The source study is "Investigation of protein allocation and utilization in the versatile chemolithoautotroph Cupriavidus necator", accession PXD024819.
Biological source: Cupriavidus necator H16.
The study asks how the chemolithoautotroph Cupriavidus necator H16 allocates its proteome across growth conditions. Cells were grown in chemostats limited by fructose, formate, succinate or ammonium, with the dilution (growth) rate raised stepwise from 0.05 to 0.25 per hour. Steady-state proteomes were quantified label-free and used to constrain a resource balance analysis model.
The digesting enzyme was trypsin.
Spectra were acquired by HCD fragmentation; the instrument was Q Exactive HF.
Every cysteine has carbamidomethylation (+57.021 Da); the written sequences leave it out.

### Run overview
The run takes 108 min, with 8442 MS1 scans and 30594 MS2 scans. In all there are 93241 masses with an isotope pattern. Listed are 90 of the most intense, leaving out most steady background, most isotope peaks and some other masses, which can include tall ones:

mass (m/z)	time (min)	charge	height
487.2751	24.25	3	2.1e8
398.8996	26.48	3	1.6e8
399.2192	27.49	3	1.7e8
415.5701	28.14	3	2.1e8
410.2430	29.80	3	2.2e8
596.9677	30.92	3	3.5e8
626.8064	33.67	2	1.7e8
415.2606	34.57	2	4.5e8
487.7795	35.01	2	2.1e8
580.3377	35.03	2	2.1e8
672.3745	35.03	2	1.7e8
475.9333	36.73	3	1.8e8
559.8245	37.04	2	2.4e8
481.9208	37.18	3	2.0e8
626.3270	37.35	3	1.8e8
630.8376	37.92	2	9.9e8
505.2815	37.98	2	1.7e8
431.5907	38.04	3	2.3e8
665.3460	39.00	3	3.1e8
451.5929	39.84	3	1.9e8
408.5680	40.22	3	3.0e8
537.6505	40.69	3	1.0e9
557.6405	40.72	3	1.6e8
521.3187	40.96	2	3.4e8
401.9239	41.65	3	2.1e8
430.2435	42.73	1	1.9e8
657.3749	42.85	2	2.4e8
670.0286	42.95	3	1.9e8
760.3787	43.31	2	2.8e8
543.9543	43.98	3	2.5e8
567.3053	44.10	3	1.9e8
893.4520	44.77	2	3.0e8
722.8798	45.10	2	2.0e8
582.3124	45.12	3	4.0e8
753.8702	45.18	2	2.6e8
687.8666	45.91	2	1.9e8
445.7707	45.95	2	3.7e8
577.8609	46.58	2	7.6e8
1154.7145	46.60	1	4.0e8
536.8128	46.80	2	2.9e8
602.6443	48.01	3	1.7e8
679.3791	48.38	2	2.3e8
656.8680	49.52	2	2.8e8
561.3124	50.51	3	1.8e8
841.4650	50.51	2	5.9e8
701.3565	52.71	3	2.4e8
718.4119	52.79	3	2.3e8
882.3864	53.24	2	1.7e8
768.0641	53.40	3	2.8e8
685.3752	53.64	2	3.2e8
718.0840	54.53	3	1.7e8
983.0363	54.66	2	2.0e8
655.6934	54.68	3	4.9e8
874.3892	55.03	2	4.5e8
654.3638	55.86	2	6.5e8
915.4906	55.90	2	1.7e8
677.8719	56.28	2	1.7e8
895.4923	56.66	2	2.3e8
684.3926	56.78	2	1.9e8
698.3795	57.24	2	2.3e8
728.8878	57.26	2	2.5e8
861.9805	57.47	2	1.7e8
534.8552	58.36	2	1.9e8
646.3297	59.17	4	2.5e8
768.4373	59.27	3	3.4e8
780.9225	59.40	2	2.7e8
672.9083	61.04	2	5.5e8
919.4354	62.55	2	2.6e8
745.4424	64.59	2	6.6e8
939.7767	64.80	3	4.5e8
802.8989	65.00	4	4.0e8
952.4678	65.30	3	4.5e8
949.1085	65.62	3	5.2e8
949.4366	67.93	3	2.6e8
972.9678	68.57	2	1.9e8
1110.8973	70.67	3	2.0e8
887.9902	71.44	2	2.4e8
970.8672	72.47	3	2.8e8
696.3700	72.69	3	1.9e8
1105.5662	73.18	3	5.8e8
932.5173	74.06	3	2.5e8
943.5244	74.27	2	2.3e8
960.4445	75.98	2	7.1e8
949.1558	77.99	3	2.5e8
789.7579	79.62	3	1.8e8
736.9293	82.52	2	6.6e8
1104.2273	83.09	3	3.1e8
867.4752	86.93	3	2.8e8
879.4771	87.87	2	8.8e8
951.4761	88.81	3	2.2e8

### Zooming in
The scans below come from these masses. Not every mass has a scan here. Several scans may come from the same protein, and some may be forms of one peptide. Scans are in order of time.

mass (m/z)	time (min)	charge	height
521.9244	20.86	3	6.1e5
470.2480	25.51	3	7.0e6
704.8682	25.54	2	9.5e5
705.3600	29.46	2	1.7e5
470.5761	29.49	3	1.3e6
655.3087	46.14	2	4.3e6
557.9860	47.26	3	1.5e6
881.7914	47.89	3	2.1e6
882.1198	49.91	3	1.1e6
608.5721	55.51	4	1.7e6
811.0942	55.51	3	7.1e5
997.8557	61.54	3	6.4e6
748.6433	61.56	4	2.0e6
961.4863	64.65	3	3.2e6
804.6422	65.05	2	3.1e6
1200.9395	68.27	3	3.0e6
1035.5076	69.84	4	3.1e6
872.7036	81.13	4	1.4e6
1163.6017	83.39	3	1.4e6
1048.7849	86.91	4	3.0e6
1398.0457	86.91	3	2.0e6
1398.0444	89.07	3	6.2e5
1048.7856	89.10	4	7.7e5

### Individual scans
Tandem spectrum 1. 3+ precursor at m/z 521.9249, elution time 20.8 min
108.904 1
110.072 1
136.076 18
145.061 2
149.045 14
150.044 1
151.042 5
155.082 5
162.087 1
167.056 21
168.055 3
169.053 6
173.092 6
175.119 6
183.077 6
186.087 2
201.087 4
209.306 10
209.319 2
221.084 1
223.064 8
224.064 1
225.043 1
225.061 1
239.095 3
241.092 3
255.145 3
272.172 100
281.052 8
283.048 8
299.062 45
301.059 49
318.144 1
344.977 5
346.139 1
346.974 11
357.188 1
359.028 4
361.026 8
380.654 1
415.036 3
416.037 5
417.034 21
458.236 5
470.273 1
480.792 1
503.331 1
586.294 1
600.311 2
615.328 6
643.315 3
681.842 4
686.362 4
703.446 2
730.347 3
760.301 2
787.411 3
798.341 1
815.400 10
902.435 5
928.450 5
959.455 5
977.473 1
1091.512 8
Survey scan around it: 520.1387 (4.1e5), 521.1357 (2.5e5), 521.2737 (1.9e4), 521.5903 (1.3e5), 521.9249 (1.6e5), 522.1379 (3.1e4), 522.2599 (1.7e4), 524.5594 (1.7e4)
Identified fragments:
136.076 imm Y
145.061 int. SG
173.092 a2
175.119 y1
183.077 b2-H2O
186.087 int. GQ
201.087 b2
255.145 y2-NH3
272.172 y2
346.139 b3-H2O
357.188 int. RAE
458.236 y4
470.273 int. LRAE
586.294 y5
600.311 y11 2+
615.328 b5-H2O
643.315 y6
681.842 y12 2+
686.362 b6-H2O
730.347 y7
815.400 b7-H2O
902.435 b8-H2O
959.455 b9-H2O
977.473 b9
Best hit: EAYLRAESGQADPR isolated at M+1 - 99%

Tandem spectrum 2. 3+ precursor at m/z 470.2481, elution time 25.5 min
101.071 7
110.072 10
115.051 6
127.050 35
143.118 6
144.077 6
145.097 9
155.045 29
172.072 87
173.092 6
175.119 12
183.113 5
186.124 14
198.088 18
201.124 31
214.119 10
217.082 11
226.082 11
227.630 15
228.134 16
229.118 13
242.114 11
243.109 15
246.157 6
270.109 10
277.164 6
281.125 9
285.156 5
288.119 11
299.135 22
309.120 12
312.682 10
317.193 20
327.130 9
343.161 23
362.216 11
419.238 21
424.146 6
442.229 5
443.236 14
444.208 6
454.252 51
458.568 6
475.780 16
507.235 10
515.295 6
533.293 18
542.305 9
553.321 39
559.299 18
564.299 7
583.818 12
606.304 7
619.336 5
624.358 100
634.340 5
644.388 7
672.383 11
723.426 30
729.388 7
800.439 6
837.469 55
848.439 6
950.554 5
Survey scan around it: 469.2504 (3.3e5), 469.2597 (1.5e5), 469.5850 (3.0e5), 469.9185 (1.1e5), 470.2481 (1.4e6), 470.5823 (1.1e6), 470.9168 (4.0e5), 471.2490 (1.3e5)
Identified fragments:
110.072 imm H
144.077 a2
145.097 int. AT-CO
155.045 b2-NH3
172.072 b2
173.092 int. AT
175.119 y1
186.124 int. NV-CO
201.124 int. DI-CO
214.119 int. NV
217.082 int. TD
226.082 b3-NH3
227.630 y4 2+
228.134 int. IN
229.118 int. DI
243.109 b3
246.157 y2
270.109 int. ATD-H2O
277.164 y5 2+
285.156 int. NVA
288.119 int. ATD
312.682 y6 2+
317.193 y3
327.130 b4-NH3
343.161 int. DIN
362.216 y7 2+
419.238 y8 2+
442.229 int. DINV
444.208 int. TDIN
454.252 y4
475.780 y9 2+
533.293 y10 2+
553.321 y5
583.818 y11 2+
619.336 y12 2+
624.358 y6
723.426 y7
837.469 y8
950.554 y9
Best hit: GNATDINVAVHAAR - 99%

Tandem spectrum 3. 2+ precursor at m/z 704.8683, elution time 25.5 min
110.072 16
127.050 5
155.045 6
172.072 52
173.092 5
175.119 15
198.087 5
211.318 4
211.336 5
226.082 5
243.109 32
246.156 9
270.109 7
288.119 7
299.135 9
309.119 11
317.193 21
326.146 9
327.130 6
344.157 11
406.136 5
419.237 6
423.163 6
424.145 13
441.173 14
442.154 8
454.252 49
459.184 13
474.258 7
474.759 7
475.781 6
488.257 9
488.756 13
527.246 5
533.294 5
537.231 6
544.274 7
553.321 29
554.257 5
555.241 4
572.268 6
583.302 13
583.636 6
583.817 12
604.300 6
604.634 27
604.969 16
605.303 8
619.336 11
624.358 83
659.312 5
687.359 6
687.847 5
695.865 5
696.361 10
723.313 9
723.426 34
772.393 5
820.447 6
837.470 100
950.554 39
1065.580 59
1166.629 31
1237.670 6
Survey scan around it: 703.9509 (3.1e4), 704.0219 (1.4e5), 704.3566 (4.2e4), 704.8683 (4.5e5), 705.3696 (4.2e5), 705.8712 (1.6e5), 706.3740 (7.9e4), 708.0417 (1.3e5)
Same neutral mass as scan 2, in a different charge state and at about the same time. The peaks in common include scan 2's y7, y8, y8 2+, y9, y9 2+, y10 2+, y11 2+ and y12 2+.
Identified fragments:
110.072 imm H
155.045 b2-NH3
172.072 b2
173.092 int. AT
175.119 y1
226.082 b3-NH3
243.109 b3
246.156 y2
270.109 int. ATD-H2O
288.119 int. ATD
317.193 y3
326.146 b4-H2O
327.130 b4-NH3
344.157 b4
419.237 y8 2+
441.173 b5-H2O
442.154 b5-NH3
454.252 y4
459.184 b5
475.781 y9 2+
533.294 y10 2+
544.274 a6
553.321 y5
554.257 b6-H2O
555.241 b6-NH3
572.268 b6
583.817 y11 2+
619.336 y12 2+
624.358 y6
695.865 precursor-H2O 2+
696.361 precursor-NH3 2+
723.426 y7
820.447 y8-NH3
837.470 y8
950.554 y9
1065.580 y10
1166.629 y11
1237.670 y12
Best hit: GNATDINVAVHAAR - 99%

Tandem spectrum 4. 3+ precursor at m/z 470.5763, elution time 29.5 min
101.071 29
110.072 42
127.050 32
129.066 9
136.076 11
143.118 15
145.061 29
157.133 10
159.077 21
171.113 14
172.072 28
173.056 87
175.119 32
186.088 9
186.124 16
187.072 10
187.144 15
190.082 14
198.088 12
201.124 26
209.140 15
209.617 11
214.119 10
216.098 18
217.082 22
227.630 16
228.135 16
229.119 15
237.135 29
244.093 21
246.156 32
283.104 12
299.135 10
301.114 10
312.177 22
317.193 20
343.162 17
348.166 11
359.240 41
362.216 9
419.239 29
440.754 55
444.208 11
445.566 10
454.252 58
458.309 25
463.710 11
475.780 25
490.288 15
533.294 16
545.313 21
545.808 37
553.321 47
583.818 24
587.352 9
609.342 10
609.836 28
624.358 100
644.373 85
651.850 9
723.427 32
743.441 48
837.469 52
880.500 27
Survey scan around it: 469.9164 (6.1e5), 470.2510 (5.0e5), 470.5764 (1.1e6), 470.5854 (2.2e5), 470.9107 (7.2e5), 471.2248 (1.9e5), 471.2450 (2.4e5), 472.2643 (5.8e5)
Relative to scan 2, this peptide measures about 0.98 Da heavier. Shared peaks include that scan's y6, y7, y7 2+, y8, y8 2+, y9 2+, y10 2+ and y11 2+. Shifted by that mass: scan 2's b2 to 173.056, b3 to 244.093.
Identified fragments:
110.072 imm H
143.118 int. VA-CO
145.061 a2
159.077 int. N(+0.98)A-CO
171.113 int. VA
173.056 b2
175.119 y1
186.124 int. NV-CO
187.072 int. N(+0.98)A
201.124 int. DI-CO
209.140 int. VH-CO
214.119 int. NV
216.098 a3
217.082 int. TD
227.630 y4 2+
228.135 int. IN
229.119 int. DI
237.135 int. VH
244.093 b3
246.156 y2
317.193 y3
343.162 int. DIN
362.216 y7 2+
419.239 y8 2+
444.208 int. TDIN
454.252 y4
475.780 y9 2+
533.294 y10 2+
553.321 y5
583.818 y11 2+
624.358 y6
723.427 y7
837.469 y8
Best hit: GN(+0.98)ATDINVAVHAAR - 98%

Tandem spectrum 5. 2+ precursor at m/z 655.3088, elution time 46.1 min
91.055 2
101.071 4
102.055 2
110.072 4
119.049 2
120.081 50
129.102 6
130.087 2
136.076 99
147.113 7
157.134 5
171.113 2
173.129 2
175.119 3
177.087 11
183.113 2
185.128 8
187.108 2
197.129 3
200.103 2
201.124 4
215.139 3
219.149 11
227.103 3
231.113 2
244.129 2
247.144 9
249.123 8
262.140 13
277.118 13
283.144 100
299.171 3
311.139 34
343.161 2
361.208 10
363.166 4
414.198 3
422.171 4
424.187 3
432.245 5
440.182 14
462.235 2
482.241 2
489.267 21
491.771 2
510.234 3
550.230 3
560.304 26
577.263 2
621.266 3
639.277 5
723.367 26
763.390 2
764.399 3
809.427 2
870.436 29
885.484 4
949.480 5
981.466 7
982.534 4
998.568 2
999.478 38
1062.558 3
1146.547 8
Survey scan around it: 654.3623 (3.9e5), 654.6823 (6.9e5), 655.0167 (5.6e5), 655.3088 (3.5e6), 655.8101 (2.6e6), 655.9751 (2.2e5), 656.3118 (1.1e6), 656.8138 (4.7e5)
Identified fragments:
102.055 imm E
120.081 imm F
129.102 y1-H2O
130.087 y1-NH3
136.076 imm Y
147.113 y1
171.113 int. AV
200.103 int. AGA
244.129 y2-H2O
249.123 int. FE-CO
262.140 y2
277.118 int. FE
283.144 a2
299.171 int. AGAV
311.139 b2
343.161 int. GAVD
361.208 y3
363.166 int. YAGA
422.171 b3-H2O
424.187 int. FEF
432.245 y4
440.182 b3
489.267 y5
560.304 y6
723.367 y7
870.436 y8
981.466 y9-H2O
999.478 y9
1146.547 y10
Best hit: YFEFYAGAVDK - 99%

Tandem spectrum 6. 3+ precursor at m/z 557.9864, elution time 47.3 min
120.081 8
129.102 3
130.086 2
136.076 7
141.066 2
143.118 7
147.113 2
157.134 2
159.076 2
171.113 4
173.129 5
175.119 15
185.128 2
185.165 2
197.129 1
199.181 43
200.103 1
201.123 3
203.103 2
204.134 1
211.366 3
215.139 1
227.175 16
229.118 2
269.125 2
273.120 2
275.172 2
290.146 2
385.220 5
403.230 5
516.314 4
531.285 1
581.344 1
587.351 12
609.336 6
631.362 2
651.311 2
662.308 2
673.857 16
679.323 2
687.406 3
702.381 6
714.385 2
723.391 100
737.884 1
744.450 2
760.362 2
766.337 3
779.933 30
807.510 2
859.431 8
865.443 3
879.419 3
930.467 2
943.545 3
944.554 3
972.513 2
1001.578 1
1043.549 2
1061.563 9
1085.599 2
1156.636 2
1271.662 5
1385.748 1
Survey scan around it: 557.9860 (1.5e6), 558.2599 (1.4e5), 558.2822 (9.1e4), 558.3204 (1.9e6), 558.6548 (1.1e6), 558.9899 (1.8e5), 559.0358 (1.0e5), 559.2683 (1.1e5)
Identified fragments:
136.076 imm Y
157.134 int. AL-CO
175.119 y1
185.128 int. AL
197.129 int. PV
199.181 a2
201.123 int. VE-CO
227.175 b2
229.118 int. VE
273.120 y2-NH3
290.146 y2
385.220 y3-H2O
403.230 y3
516.314 y4
531.285 y9 2+
587.351 y5
609.336 y10 2+
673.857 y11 2+
702.381 y6
714.385 y12-H2O 2+
723.391 y12 2+
779.933 y13 2+
807.510 b7
865.443 y7
1043.549 y9-H2O
1061.563 y9
1085.599 b9
1156.636 b10
Best hit: LLVERPVYDALLDR - 99%

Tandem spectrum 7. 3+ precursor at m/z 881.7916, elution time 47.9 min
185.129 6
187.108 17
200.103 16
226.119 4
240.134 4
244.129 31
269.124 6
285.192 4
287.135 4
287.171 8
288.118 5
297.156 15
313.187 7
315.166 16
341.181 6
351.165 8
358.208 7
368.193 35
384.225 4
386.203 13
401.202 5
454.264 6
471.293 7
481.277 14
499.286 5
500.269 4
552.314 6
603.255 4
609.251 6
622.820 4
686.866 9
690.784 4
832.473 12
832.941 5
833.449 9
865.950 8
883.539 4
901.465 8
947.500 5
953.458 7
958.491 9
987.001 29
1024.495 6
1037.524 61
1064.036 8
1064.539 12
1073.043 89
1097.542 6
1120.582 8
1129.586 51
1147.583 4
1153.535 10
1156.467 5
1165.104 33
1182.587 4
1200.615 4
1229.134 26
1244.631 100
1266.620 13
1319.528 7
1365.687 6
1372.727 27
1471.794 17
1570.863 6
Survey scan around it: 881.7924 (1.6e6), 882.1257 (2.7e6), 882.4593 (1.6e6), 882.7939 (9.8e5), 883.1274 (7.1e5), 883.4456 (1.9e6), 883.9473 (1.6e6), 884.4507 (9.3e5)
Identified fragments:
185.129 int. AL
187.108 b2
200.103 int. GAA
226.119 b3-H2O
244.129 b3
287.171 a4
297.156 b4-H2O
313.187 int. GAAL
315.166 b4
358.208 a5
368.193 b5-H2O
386.203 b5
471.293 y4-NH3
481.277 b6-H2O
499.286 b6
552.314 b7-H2O
622.820 y11 2+
686.866 y12 2+
832.473 y7
865.950 y15 2+
901.465 y16 2+
947.500 y8
958.491 y17 2+
987.001 y18 2+
1037.524 y19 2+
1064.036 y20-H2O 2+
1064.539 y20-NH3 2+
1073.043 y20 2+
1120.582 y21-H2O 2+
1129.586 y21 2+
1147.583 y10
1165.104 y22 2+
1200.615 y23 2+
1229.134 y24 2+
1244.631 y11
1372.727 y12
1471.794 y13
1570.863 y14
Best hit: SVGAALATGNACVVKPAEDACLSLLR - 99%

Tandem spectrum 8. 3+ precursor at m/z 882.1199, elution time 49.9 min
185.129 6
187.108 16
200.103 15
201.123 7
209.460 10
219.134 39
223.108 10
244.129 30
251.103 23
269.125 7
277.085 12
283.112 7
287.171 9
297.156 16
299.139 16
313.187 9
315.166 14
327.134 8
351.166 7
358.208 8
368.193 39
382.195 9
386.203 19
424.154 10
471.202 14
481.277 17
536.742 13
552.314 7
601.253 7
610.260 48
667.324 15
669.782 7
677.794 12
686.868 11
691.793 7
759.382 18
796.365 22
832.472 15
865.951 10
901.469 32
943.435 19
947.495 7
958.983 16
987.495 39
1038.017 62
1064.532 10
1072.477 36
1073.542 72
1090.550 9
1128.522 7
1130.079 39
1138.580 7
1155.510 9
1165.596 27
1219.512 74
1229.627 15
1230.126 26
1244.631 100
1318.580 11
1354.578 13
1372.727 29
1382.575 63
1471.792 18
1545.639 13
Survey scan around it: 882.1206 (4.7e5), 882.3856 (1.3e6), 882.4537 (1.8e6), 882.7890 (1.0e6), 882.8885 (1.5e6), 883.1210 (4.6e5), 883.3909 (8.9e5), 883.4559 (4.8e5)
Against scan 7, the neutral mass is about 0.98 Da heavier. Recurring here: that scan's y7, y8, y11, y12, y12 2+, y13, y15 2+ and y16 2+. Moved by the same mass, divided by the ion's charge: that scan's y17 2+ to 958.983, y18 2+ to 987.495, y19 2+ to 1038.017, y20 2+ to 1073.542, y21 2+ to 1130.079.
Identified fragments:
185.129 int. AL
187.108 b2
200.103 int. GAA
201.123 int. LS
244.129 b3
287.171 a4
297.156 b4-H2O
313.187 int. GAAL
315.166 b4
358.208 a5
368.193 b5-H2O
386.203 b5
481.277 b6-H2O
552.314 b7-H2O
686.868 y12 2+
832.472 y7
865.951 y15 2+
901.469 y16 2+
947.495 y8
958.983 y17 2+
987.495 y18 2+
1038.017 y19 2+
1064.532 y20-H2O 2+
1073.542 y20 2+
1130.079 y21 2+
1165.596 y22 2+
1229.627 y24 2+
1230.126 y24 2+ 13C
1244.631 y11
1372.727 y12
1471.792 y13
Best hit: SVGAALATGN(+0.98)ACVVKPAEDACLSLLR - 99%

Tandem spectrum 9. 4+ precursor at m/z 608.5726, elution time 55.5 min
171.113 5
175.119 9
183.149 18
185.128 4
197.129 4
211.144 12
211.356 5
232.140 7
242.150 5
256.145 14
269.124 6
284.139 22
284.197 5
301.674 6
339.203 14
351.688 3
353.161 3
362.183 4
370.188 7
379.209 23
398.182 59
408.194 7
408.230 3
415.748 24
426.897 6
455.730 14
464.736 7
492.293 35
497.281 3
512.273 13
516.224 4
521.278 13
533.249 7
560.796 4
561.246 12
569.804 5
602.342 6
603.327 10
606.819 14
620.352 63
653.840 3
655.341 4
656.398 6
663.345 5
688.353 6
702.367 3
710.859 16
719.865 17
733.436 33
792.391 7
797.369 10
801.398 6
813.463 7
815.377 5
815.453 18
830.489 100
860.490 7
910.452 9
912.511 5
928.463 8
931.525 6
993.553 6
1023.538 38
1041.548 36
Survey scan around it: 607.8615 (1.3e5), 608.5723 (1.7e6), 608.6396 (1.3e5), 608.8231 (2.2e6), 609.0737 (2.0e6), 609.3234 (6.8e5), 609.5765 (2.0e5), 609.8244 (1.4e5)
Identified fragments:
175.119 y1
183.149 int. IP-CO
211.144 int. IP
232.140 y2
242.150 int. LQ
256.145 int. PW-CO
284.139 int. PW
339.203 int. PLQ
362.183 y3-NH3
379.209 y3
398.182 int. PWN
408.194 b8 2+
415.748 y7 2+
455.730 b9-H2O 2+
464.736 b9 2+
492.293 y4
497.281 y8 2+
512.273 b10-H2O 2+
521.278 b10 2+
560.796 b11-H2O 2+
561.246 int. PWNY
569.804 b11 2+
603.327 y5-NH3
620.352 y5
653.840 b12-H2O 2+
710.859 b13-H2O 2+
719.865 b13 2+
733.436 y6
792.391 b14-H2O 2+
797.369 b8-H2O
801.398 b14 2+
813.463 y7-NH3
815.377 b8
830.489 y7
910.452 b9-H2O
928.463 b9
993.553 y8
1023.538 b10-H2O
1041.548 b10
Best hit: EPHGVTGHIIPWNYPLQIFGR - 99%

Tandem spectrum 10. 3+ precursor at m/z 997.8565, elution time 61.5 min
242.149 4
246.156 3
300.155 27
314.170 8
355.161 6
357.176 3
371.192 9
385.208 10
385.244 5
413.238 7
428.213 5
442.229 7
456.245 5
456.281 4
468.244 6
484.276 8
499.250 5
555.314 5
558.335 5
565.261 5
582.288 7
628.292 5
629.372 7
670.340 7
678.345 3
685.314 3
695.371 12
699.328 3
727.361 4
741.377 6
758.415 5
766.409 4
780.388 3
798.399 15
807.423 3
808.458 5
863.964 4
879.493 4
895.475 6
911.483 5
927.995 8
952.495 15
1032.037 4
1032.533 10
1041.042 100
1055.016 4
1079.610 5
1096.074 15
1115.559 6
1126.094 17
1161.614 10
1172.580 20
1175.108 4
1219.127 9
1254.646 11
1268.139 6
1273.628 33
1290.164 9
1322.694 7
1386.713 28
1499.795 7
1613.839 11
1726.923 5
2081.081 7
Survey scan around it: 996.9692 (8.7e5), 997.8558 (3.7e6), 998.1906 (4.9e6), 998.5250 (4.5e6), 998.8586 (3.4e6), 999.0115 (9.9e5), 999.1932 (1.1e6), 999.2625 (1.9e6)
Identified fragments:
242.149 int. AGL
246.156 y2
300.155 b3
314.170 int. AEI
355.161 int. PEGA
357.176 int. DAGL
371.192 int. IAAD
385.208 int. AEIA
385.244 a4
413.238 b4
456.281 a5
468.244 int. PEGAL
484.276 b5
555.314 b6
558.335 y6
582.288 int. PEGALN
629.372 y7
670.340 b7
741.377 b8
758.415 y8
780.388 b9-H2O
798.399 b9
807.423 y16 2+
863.964 y17 2+
895.475 y9
911.483 b10
927.995 y19 2+
952.495 y10
1032.037 y21-H2O 2+
1032.533 y21-NH3 2+
1041.042 y21 2+
1115.559 y11
1126.094 y23 2+
1161.614 y24 2+
1172.580 y12
1219.127 y25 2+
1254.646 y26 2+
1273.628 y13
1290.164 y27 2+
1386.713 y14
1499.795 y15
1613.839 y16
1726.923 y17
2081.081 y21
Best hit: VAEIAADAGLPEGALNIITGYGHEAGAALAR - 99%

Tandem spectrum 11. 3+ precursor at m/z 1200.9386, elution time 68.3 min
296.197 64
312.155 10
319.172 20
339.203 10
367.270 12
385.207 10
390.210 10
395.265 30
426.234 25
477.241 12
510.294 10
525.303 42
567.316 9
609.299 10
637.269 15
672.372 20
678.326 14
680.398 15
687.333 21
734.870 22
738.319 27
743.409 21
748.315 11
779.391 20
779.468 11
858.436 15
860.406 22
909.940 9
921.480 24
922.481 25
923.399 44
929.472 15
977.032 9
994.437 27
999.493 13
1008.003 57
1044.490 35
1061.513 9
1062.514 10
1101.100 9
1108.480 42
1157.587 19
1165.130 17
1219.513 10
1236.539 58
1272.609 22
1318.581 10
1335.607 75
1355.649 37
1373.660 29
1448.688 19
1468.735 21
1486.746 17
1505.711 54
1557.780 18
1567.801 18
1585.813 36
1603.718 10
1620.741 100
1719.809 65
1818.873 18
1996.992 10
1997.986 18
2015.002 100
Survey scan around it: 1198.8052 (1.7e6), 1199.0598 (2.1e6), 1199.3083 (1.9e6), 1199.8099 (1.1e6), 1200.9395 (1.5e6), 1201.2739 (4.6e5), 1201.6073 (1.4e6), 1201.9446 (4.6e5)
Identified fragments:
296.197 int. VPV
319.172 y3
339.203 int. PQI
385.207 int. VN(+0.98)GI
390.210 y4
395.265 int. VPVV
426.234 b4
477.241 y5
510.294 int. PVVVN(+0.98)
525.303 b5
567.316 int. PVVVN(+0.98)G
637.269 y6
672.372 b6
738.319 y7
743.409 b7
858.436 b8
860.406 y17 2+
909.940 y18 2+
923.399 y9
929.472 b9
994.437 y10
999.493 y20-NH3 2+
1008.003 y20 2+
1108.480 y11
1157.587 b11
1219.513 y12-NH3
1236.539 y12
1272.609 b12
1318.581 y13-NH3
1335.607 y13
1355.649 b13-H2O
1373.660 b13
1448.688 y14
1468.735 b14-H2O
1486.746 b14
1505.711 y15
1567.801 b15-H2O
1585.813 b15
1603.718 y16-NH3
1620.741 y16
1719.809 y17
1818.873 y18
1996.992 y20-H2O
1997.986 y20-NH3
2015.002 y20
Best hit: SPQIVFADADLDTLVPVVVN(+0.98)GIVQNAGQTCSAGSR isolated at M+1 - 90%

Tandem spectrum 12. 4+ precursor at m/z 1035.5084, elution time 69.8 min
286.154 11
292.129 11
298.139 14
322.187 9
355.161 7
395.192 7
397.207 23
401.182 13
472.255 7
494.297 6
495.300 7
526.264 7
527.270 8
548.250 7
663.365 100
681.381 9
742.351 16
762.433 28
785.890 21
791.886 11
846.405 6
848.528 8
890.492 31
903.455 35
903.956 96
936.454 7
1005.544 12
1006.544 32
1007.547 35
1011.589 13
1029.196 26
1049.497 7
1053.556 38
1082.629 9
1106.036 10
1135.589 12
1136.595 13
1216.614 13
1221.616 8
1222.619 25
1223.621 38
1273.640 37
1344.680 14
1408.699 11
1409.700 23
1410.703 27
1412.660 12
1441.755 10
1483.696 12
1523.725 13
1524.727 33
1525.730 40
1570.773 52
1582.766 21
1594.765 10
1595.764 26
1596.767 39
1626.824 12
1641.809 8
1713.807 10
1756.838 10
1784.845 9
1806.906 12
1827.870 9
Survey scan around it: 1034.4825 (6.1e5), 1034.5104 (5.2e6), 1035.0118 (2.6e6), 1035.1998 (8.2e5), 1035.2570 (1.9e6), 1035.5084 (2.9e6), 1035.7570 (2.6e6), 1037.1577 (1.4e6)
Identified fragments:
286.154 b2
292.129 int. YQ
298.139 int. APE
322.187 y2
355.161 int. ADAP
401.182 b3
548.250 b4
663.365 y5
742.351 b14 2+
762.433 y6
785.890 y13 2+
791.886 b15 2+
890.492 y7
1049.497 b20 2+
1053.556 y8
1106.036 b21 2+
1216.614 y9
1273.640 y10
1344.680 y11
1412.660 b13
1483.696 b14
1570.773 y13
1582.766 b15
1641.809 y14
1713.807 b16
1756.838 y15
1784.845 b17
1827.870 y16
Best hit: VWDFVSDAQHAGVAVMAQGQIVADAPEAGYYQVPMLFR isolated at M+2 - 99%

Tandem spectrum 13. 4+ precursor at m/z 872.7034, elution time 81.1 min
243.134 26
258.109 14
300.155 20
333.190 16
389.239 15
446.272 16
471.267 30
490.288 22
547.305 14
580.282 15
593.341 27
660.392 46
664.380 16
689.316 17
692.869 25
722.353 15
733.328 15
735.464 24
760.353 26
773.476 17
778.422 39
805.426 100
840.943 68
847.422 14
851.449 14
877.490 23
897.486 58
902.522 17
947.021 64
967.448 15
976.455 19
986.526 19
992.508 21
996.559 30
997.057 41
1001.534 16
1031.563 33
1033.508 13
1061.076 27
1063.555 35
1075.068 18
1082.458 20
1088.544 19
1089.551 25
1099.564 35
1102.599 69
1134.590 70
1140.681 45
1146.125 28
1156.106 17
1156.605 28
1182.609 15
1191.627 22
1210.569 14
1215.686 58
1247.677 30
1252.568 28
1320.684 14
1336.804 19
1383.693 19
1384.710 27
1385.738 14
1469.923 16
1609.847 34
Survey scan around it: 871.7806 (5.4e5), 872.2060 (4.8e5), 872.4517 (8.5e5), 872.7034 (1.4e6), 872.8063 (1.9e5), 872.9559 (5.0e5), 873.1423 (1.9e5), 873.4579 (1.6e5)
Identified fragments:
243.134 int. LE
258.109 int. AAD
300.155 int. GLE
333.190 y3
446.272 y4
580.282 b5
593.341 y5
664.380 y6
692.869 y13 2+
722.353 b7
778.422 y7
805.426 y15 2+
840.943 y16 2+
877.490 y8
897.486 y17 2+
947.021 y18 2+
992.508 y9
996.559 y19 2+
997.057 y19 2+ 13C
1061.076 y20 2+
1063.555 y10
1082.458 b10
1134.590 y11
1146.125 y22 2+
1247.677 y12
1252.568 b12
1609.847 y15
Best hit: MSTFLAACEALGLEVVLAPQHLAADVNAFIASR isolated at M+2 - 99%

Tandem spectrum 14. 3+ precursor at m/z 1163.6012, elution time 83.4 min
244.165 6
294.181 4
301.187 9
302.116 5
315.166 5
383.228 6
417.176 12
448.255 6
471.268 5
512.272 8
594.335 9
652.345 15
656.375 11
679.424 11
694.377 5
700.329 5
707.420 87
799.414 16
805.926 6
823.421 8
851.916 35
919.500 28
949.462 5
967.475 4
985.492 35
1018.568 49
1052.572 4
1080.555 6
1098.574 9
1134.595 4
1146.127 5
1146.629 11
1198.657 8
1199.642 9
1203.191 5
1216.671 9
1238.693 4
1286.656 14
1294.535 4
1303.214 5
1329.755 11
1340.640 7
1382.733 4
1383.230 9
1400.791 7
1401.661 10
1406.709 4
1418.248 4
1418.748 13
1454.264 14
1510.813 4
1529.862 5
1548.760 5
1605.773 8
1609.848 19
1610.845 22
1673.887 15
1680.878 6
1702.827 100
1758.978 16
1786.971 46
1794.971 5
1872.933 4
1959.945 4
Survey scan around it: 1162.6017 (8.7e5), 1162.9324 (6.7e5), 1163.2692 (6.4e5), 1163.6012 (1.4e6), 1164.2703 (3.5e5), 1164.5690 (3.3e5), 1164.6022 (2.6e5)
Identified fragments:
302.116 b3-H2O
805.926 y15 2+
1052.572 y20-H2O 2+
1134.595 y11
1146.629 y22 2+
1238.693 y24 2+
1303.214 y25 2+
1383.230 y26 2+
1418.748 y27 2+
1454.264 y28 2+
1510.813 y29 2+
1610.845 y15
1794.971 y17
Best hit: MSTFLAACEALGLEVVLAPQ(+0.98)HLAADVNAFIASR isolated at M+2 - 55%

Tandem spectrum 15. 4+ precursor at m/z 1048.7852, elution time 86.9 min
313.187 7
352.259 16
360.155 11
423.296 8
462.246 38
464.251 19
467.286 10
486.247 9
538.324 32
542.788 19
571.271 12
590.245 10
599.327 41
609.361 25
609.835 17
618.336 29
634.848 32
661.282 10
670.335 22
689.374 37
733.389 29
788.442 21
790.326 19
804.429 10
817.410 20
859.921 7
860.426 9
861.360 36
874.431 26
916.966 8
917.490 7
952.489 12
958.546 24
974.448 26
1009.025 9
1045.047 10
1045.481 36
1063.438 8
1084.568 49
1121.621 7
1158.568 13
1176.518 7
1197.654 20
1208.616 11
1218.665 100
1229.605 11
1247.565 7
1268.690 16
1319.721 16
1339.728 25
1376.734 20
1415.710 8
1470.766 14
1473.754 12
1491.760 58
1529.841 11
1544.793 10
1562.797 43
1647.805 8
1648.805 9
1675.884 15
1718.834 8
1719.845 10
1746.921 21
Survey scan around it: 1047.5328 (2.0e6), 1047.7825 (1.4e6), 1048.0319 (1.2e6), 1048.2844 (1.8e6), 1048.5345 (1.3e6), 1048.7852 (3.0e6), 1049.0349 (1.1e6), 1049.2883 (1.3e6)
Identified fragments:
313.187 b3
360.155 int. PFD
462.246 y3
571.271 b5
590.245 int. PFDTE
609.835 y11 2+
618.336 y5
661.282 int. PFDTEA
670.335 b6
689.374 y6
788.442 y7
817.410 b7
874.431 b8
958.546 y9
1084.568 b10
1121.621 y10
1197.654 b11
1218.665 y11
1268.690 b12
1319.721 y12
1339.728 b13
1376.734 y13
1470.766 b14
1473.754 y14-H2O
1491.760 y14
1544.793 y15-H2O
1562.797 y15
1675.884 y16
1746.921 y17
Best hit: LAQEEVFGPLLAAMPFDTEAEAIALAN(+0.98)GTPYGLVAGVWTR isolated at M+2 - 90%

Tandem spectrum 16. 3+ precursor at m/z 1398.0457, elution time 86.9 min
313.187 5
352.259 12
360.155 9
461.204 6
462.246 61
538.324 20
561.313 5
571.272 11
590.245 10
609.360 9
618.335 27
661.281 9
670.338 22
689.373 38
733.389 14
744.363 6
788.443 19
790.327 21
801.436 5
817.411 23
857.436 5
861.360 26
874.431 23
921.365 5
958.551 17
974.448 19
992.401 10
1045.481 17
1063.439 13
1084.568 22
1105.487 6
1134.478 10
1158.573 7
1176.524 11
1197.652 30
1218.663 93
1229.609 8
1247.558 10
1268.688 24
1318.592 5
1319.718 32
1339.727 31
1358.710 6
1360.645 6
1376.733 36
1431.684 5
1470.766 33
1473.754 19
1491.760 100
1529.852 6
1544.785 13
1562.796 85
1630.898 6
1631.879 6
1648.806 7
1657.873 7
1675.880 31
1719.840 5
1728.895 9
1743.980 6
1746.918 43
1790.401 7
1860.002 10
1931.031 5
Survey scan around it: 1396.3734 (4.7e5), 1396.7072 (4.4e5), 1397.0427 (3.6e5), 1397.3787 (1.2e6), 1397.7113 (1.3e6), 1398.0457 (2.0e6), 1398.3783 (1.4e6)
Identified fragments:
313.187 b3
360.155 int. PFD
461.204 int. PFDT
462.246 y3
561.313 y4
571.272 b5
590.245 int. PFDTE
618.335 y5
661.281 int. PFDTEA
670.338 b6
689.373 y6
788.443 y7
817.411 b7
874.431 b8
958.551 y9
1084.568 b10
1197.652 b11
1218.663 y11
1229.609 y24-H2O 2+
1268.688 b12
1319.718 y12
1339.727 b13
1358.710 y13-H2O
1376.733 y13
1470.766 b14
1473.754 y14-H2O
1491.760 y14
1544.785 y15-H2O
1562.796 y15
1657.873 y16-H2O
1675.880 y16
1728.895 y17-H2O
1746.918 y17
1860.002 y18
1931.031 y19
Best hit: LAQEEVFGPLLAAMPFDTEAEAIALAN(+0.98)GTPYGLVAGVWTR isolated at M+2 - 90%

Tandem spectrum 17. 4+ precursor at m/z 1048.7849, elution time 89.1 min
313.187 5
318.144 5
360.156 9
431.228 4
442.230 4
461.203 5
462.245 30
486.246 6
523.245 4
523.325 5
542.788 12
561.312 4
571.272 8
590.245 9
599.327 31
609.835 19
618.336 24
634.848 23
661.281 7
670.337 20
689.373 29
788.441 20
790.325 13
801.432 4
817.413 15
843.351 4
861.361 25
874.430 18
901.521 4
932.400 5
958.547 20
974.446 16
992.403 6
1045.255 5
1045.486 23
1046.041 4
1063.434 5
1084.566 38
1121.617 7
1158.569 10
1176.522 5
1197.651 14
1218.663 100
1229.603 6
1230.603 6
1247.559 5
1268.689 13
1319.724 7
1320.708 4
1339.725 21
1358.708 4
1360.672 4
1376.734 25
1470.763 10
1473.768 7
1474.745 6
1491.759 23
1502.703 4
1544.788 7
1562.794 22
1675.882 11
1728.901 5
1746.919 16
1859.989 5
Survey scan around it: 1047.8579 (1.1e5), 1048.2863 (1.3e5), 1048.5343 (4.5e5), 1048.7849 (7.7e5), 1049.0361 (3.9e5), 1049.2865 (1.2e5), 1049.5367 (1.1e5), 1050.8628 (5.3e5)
Identified fragments:
313.187 b3
318.144 int. PYG
360.156 int. PFD
431.228 int. PYGL
442.230 b4
461.203 int. PFDT
462.245 y3
561.312 y4
571.272 b5
590.245 int. PFDTE
609.835 y11 2+
618.336 y5
661.281 int. PFDTEA
670.337 b6
689.373 y6
788.441 y7
817.413 b7
874.430 b8
901.521 y8
958.547 y9
1084.566 b10
1121.617 y10
1197.651 b11
1218.663 y11
1268.689 b12
1339.725 b13
1360.672 y26 2+
1376.734 y13
1470.763 b14
1474.745 y14-NH3
1491.759 y14
1544.788 y15-H2O
1562.794 y15
1675.882 y16
1728.901 y17-H2O
1746.919 y17
1859.989 y18
Best hit: LAQEEVFGPLLAAMPFDTEAEAIALAN(+0.98)GTPYGLVAGVWTR isolated at M+2 - 90%

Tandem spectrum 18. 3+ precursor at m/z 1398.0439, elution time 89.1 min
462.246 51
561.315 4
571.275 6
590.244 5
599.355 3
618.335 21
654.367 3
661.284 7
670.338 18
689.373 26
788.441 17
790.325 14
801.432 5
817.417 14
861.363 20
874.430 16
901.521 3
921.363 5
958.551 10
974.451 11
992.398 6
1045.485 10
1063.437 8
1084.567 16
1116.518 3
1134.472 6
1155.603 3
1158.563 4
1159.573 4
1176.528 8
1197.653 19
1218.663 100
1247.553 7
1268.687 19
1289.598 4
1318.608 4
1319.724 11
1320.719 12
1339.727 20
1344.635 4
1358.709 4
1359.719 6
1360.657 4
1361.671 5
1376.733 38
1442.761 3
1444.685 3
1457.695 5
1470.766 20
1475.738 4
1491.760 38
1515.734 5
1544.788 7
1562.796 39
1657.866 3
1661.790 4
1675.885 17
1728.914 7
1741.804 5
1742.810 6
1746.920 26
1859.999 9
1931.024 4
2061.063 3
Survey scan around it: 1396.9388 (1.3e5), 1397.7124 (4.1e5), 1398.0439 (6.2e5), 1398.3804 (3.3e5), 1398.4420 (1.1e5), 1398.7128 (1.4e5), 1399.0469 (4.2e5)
Identified fragments:
462.246 y3
561.315 y4
571.275 b5
590.244 int. PFDTE
618.335 y5
661.284 int. PFDTEA
670.338 b6
689.373 y6
788.441 y7
817.417 b7
874.430 b8
901.521 y8
958.551 y9
1084.567 b10
1197.653 b11
1218.663 y11
1268.687 b12
1339.727 b13
1376.733 y13
1470.766 b14
1491.760 y14
1544.788 y15-H2O
1562.796 y15
1657.866 y16-H2O
1675.885 y16
1728.914 y17-H2O
1746.920 y17
1859.999 y18
1931.024 y19
Best hit: LAQEEVFGPLLAAMPFDTEAEAIALAN(+0.98)GTPYGLVAGVWTR isolated at M+2 - 90%

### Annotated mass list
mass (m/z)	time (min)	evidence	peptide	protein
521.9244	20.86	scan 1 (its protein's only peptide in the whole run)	EAYLRAESGQADPR isolated at M+1	Helix-turn-helix XRE-family like protein (Q0K0L7) (rests on one peptide)
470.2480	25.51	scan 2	GNATDINVAVHAAR	Aldehyde dehydrogenase family protein (Q0KDM8)
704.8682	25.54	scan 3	GNATDINVAVHAAR	Aldehyde dehydrogenase family protein (Q0KDM8)
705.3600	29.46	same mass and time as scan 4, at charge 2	GN(+0.98)ATDINVAVHAAR	Aldehyde dehydrogenase family protein (Q0KDM8)
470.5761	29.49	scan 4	GN(+0.98)ATDINVAVHAAR	Aldehyde dehydrogenase family protein (Q0KDM8)
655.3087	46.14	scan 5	YFEFYAGAVDK	Aldehyde dehydrogenase family protein (Q0KDM8)
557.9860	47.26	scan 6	LLVERPVYDALLDR	Aldehyde dehydrogenase family protein (Q0KDM8)
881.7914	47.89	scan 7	SVGAALATGNACVVKPAEDACLSLLR	Aldehyde dehydrogenase family protein (Q0KDM8)
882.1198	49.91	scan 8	SVGAALATGN(+0.98)ACVVKPAEDACLSLLR	Aldehyde dehydrogenase family protein (Q0KDM8)
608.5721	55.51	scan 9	EPHGVTGHIIPWNYPLQIFGR	Aldehyde dehydrogenase family protein (Q0KDM8)
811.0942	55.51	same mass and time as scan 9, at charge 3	EPHGVTGHIIPWNYPLQIFGR	Aldehyde dehydrogenase family protein (Q0KDM8)
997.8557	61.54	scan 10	VAEIAADAGLPEGALNIITGYGHEAGAALAR	Aldehyde dehydrogenase family protein (Q0KDM8)
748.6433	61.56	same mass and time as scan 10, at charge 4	VAEIAADAGLPEGALNIITGYGHEAGAALAR	Aldehyde dehydrogenase family protein (Q0KDM8)
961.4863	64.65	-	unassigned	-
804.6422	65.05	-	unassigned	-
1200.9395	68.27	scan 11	SPQIVFADADLDTLVPVVVN(+0.98)GIVQNAGQTCSAGSR isolated at M+1	Aldehyde dehydrogenase family protein (Q0KDM8)
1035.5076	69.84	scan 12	VWDFVSDAQHAGVAVMAQGQIVADAPEAGYYQVPMLFR isolated at M+2	Aldehyde dehydrogenase family protein (Q0KDM8)
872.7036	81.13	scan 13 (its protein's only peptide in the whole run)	MSTFLAACEALGLEVVLAPQHLAADVNAFIASR isolated at M+2	Helix-turn-helix XRE-family like protein (Q0K0L7) (rests on one peptide)
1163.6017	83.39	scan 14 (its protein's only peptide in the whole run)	MSTFLAACEALGLEVVLAPQ(+0.98)HLAADVNAFIASR isolated at M+2 (uncertain)	Helix-turn-helix XRE-family like protein (Q0K0L7), if the peptide is right (rests on one peptide)
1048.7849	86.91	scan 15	LAQEEVFGPLLAAMPFDTEAEAIALAN(+0.98)GTPYGLVAGVWTR isolated at M+2	Aldehyde dehydrogenase family protein (Q0KDM8)
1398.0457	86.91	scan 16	LAQEEVFGPLLAAMPFDTEAEAIALAN(+0.98)GTPYGLVAGVWTR isolated at M+2	Aldehyde dehydrogenase family protein (Q0KDM8)
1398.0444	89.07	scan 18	LAQEEVFGPLLAAMPFDTEAEAIALAN(+0.98)GTPYGLVAGVWTR isolated at M+2	Aldehyde dehydrogenase family protein (Q0KDM8)
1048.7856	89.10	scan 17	LAQEEVFGPLLAAMPFDTEAEAIALAN(+0.98)GTPYGLVAGVWTR isolated at M+2	Aldehyde dehydrogenase family protein (Q0KDM8)

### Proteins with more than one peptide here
- Scans 1 and 13: 2 peptides of Helix-turn-helix XRE-family like protein (H16_B1672, Q0K0L7). These scans cover residues 40-86 of its 128 residues. Scan 14 may belong here too.
- Scans 2, 3, 4, 5, 6, 7, 8, 9, 10, 11, 12, 15, 16, 17 and 18: 9 peptides of Aldehyde dehydrogenase family protein (H16_A0745, Q0KDM8). These scans cover residues 37-50, 108-118, 137-214, 252-300, 331-368 and 376-415 of its 478 residues.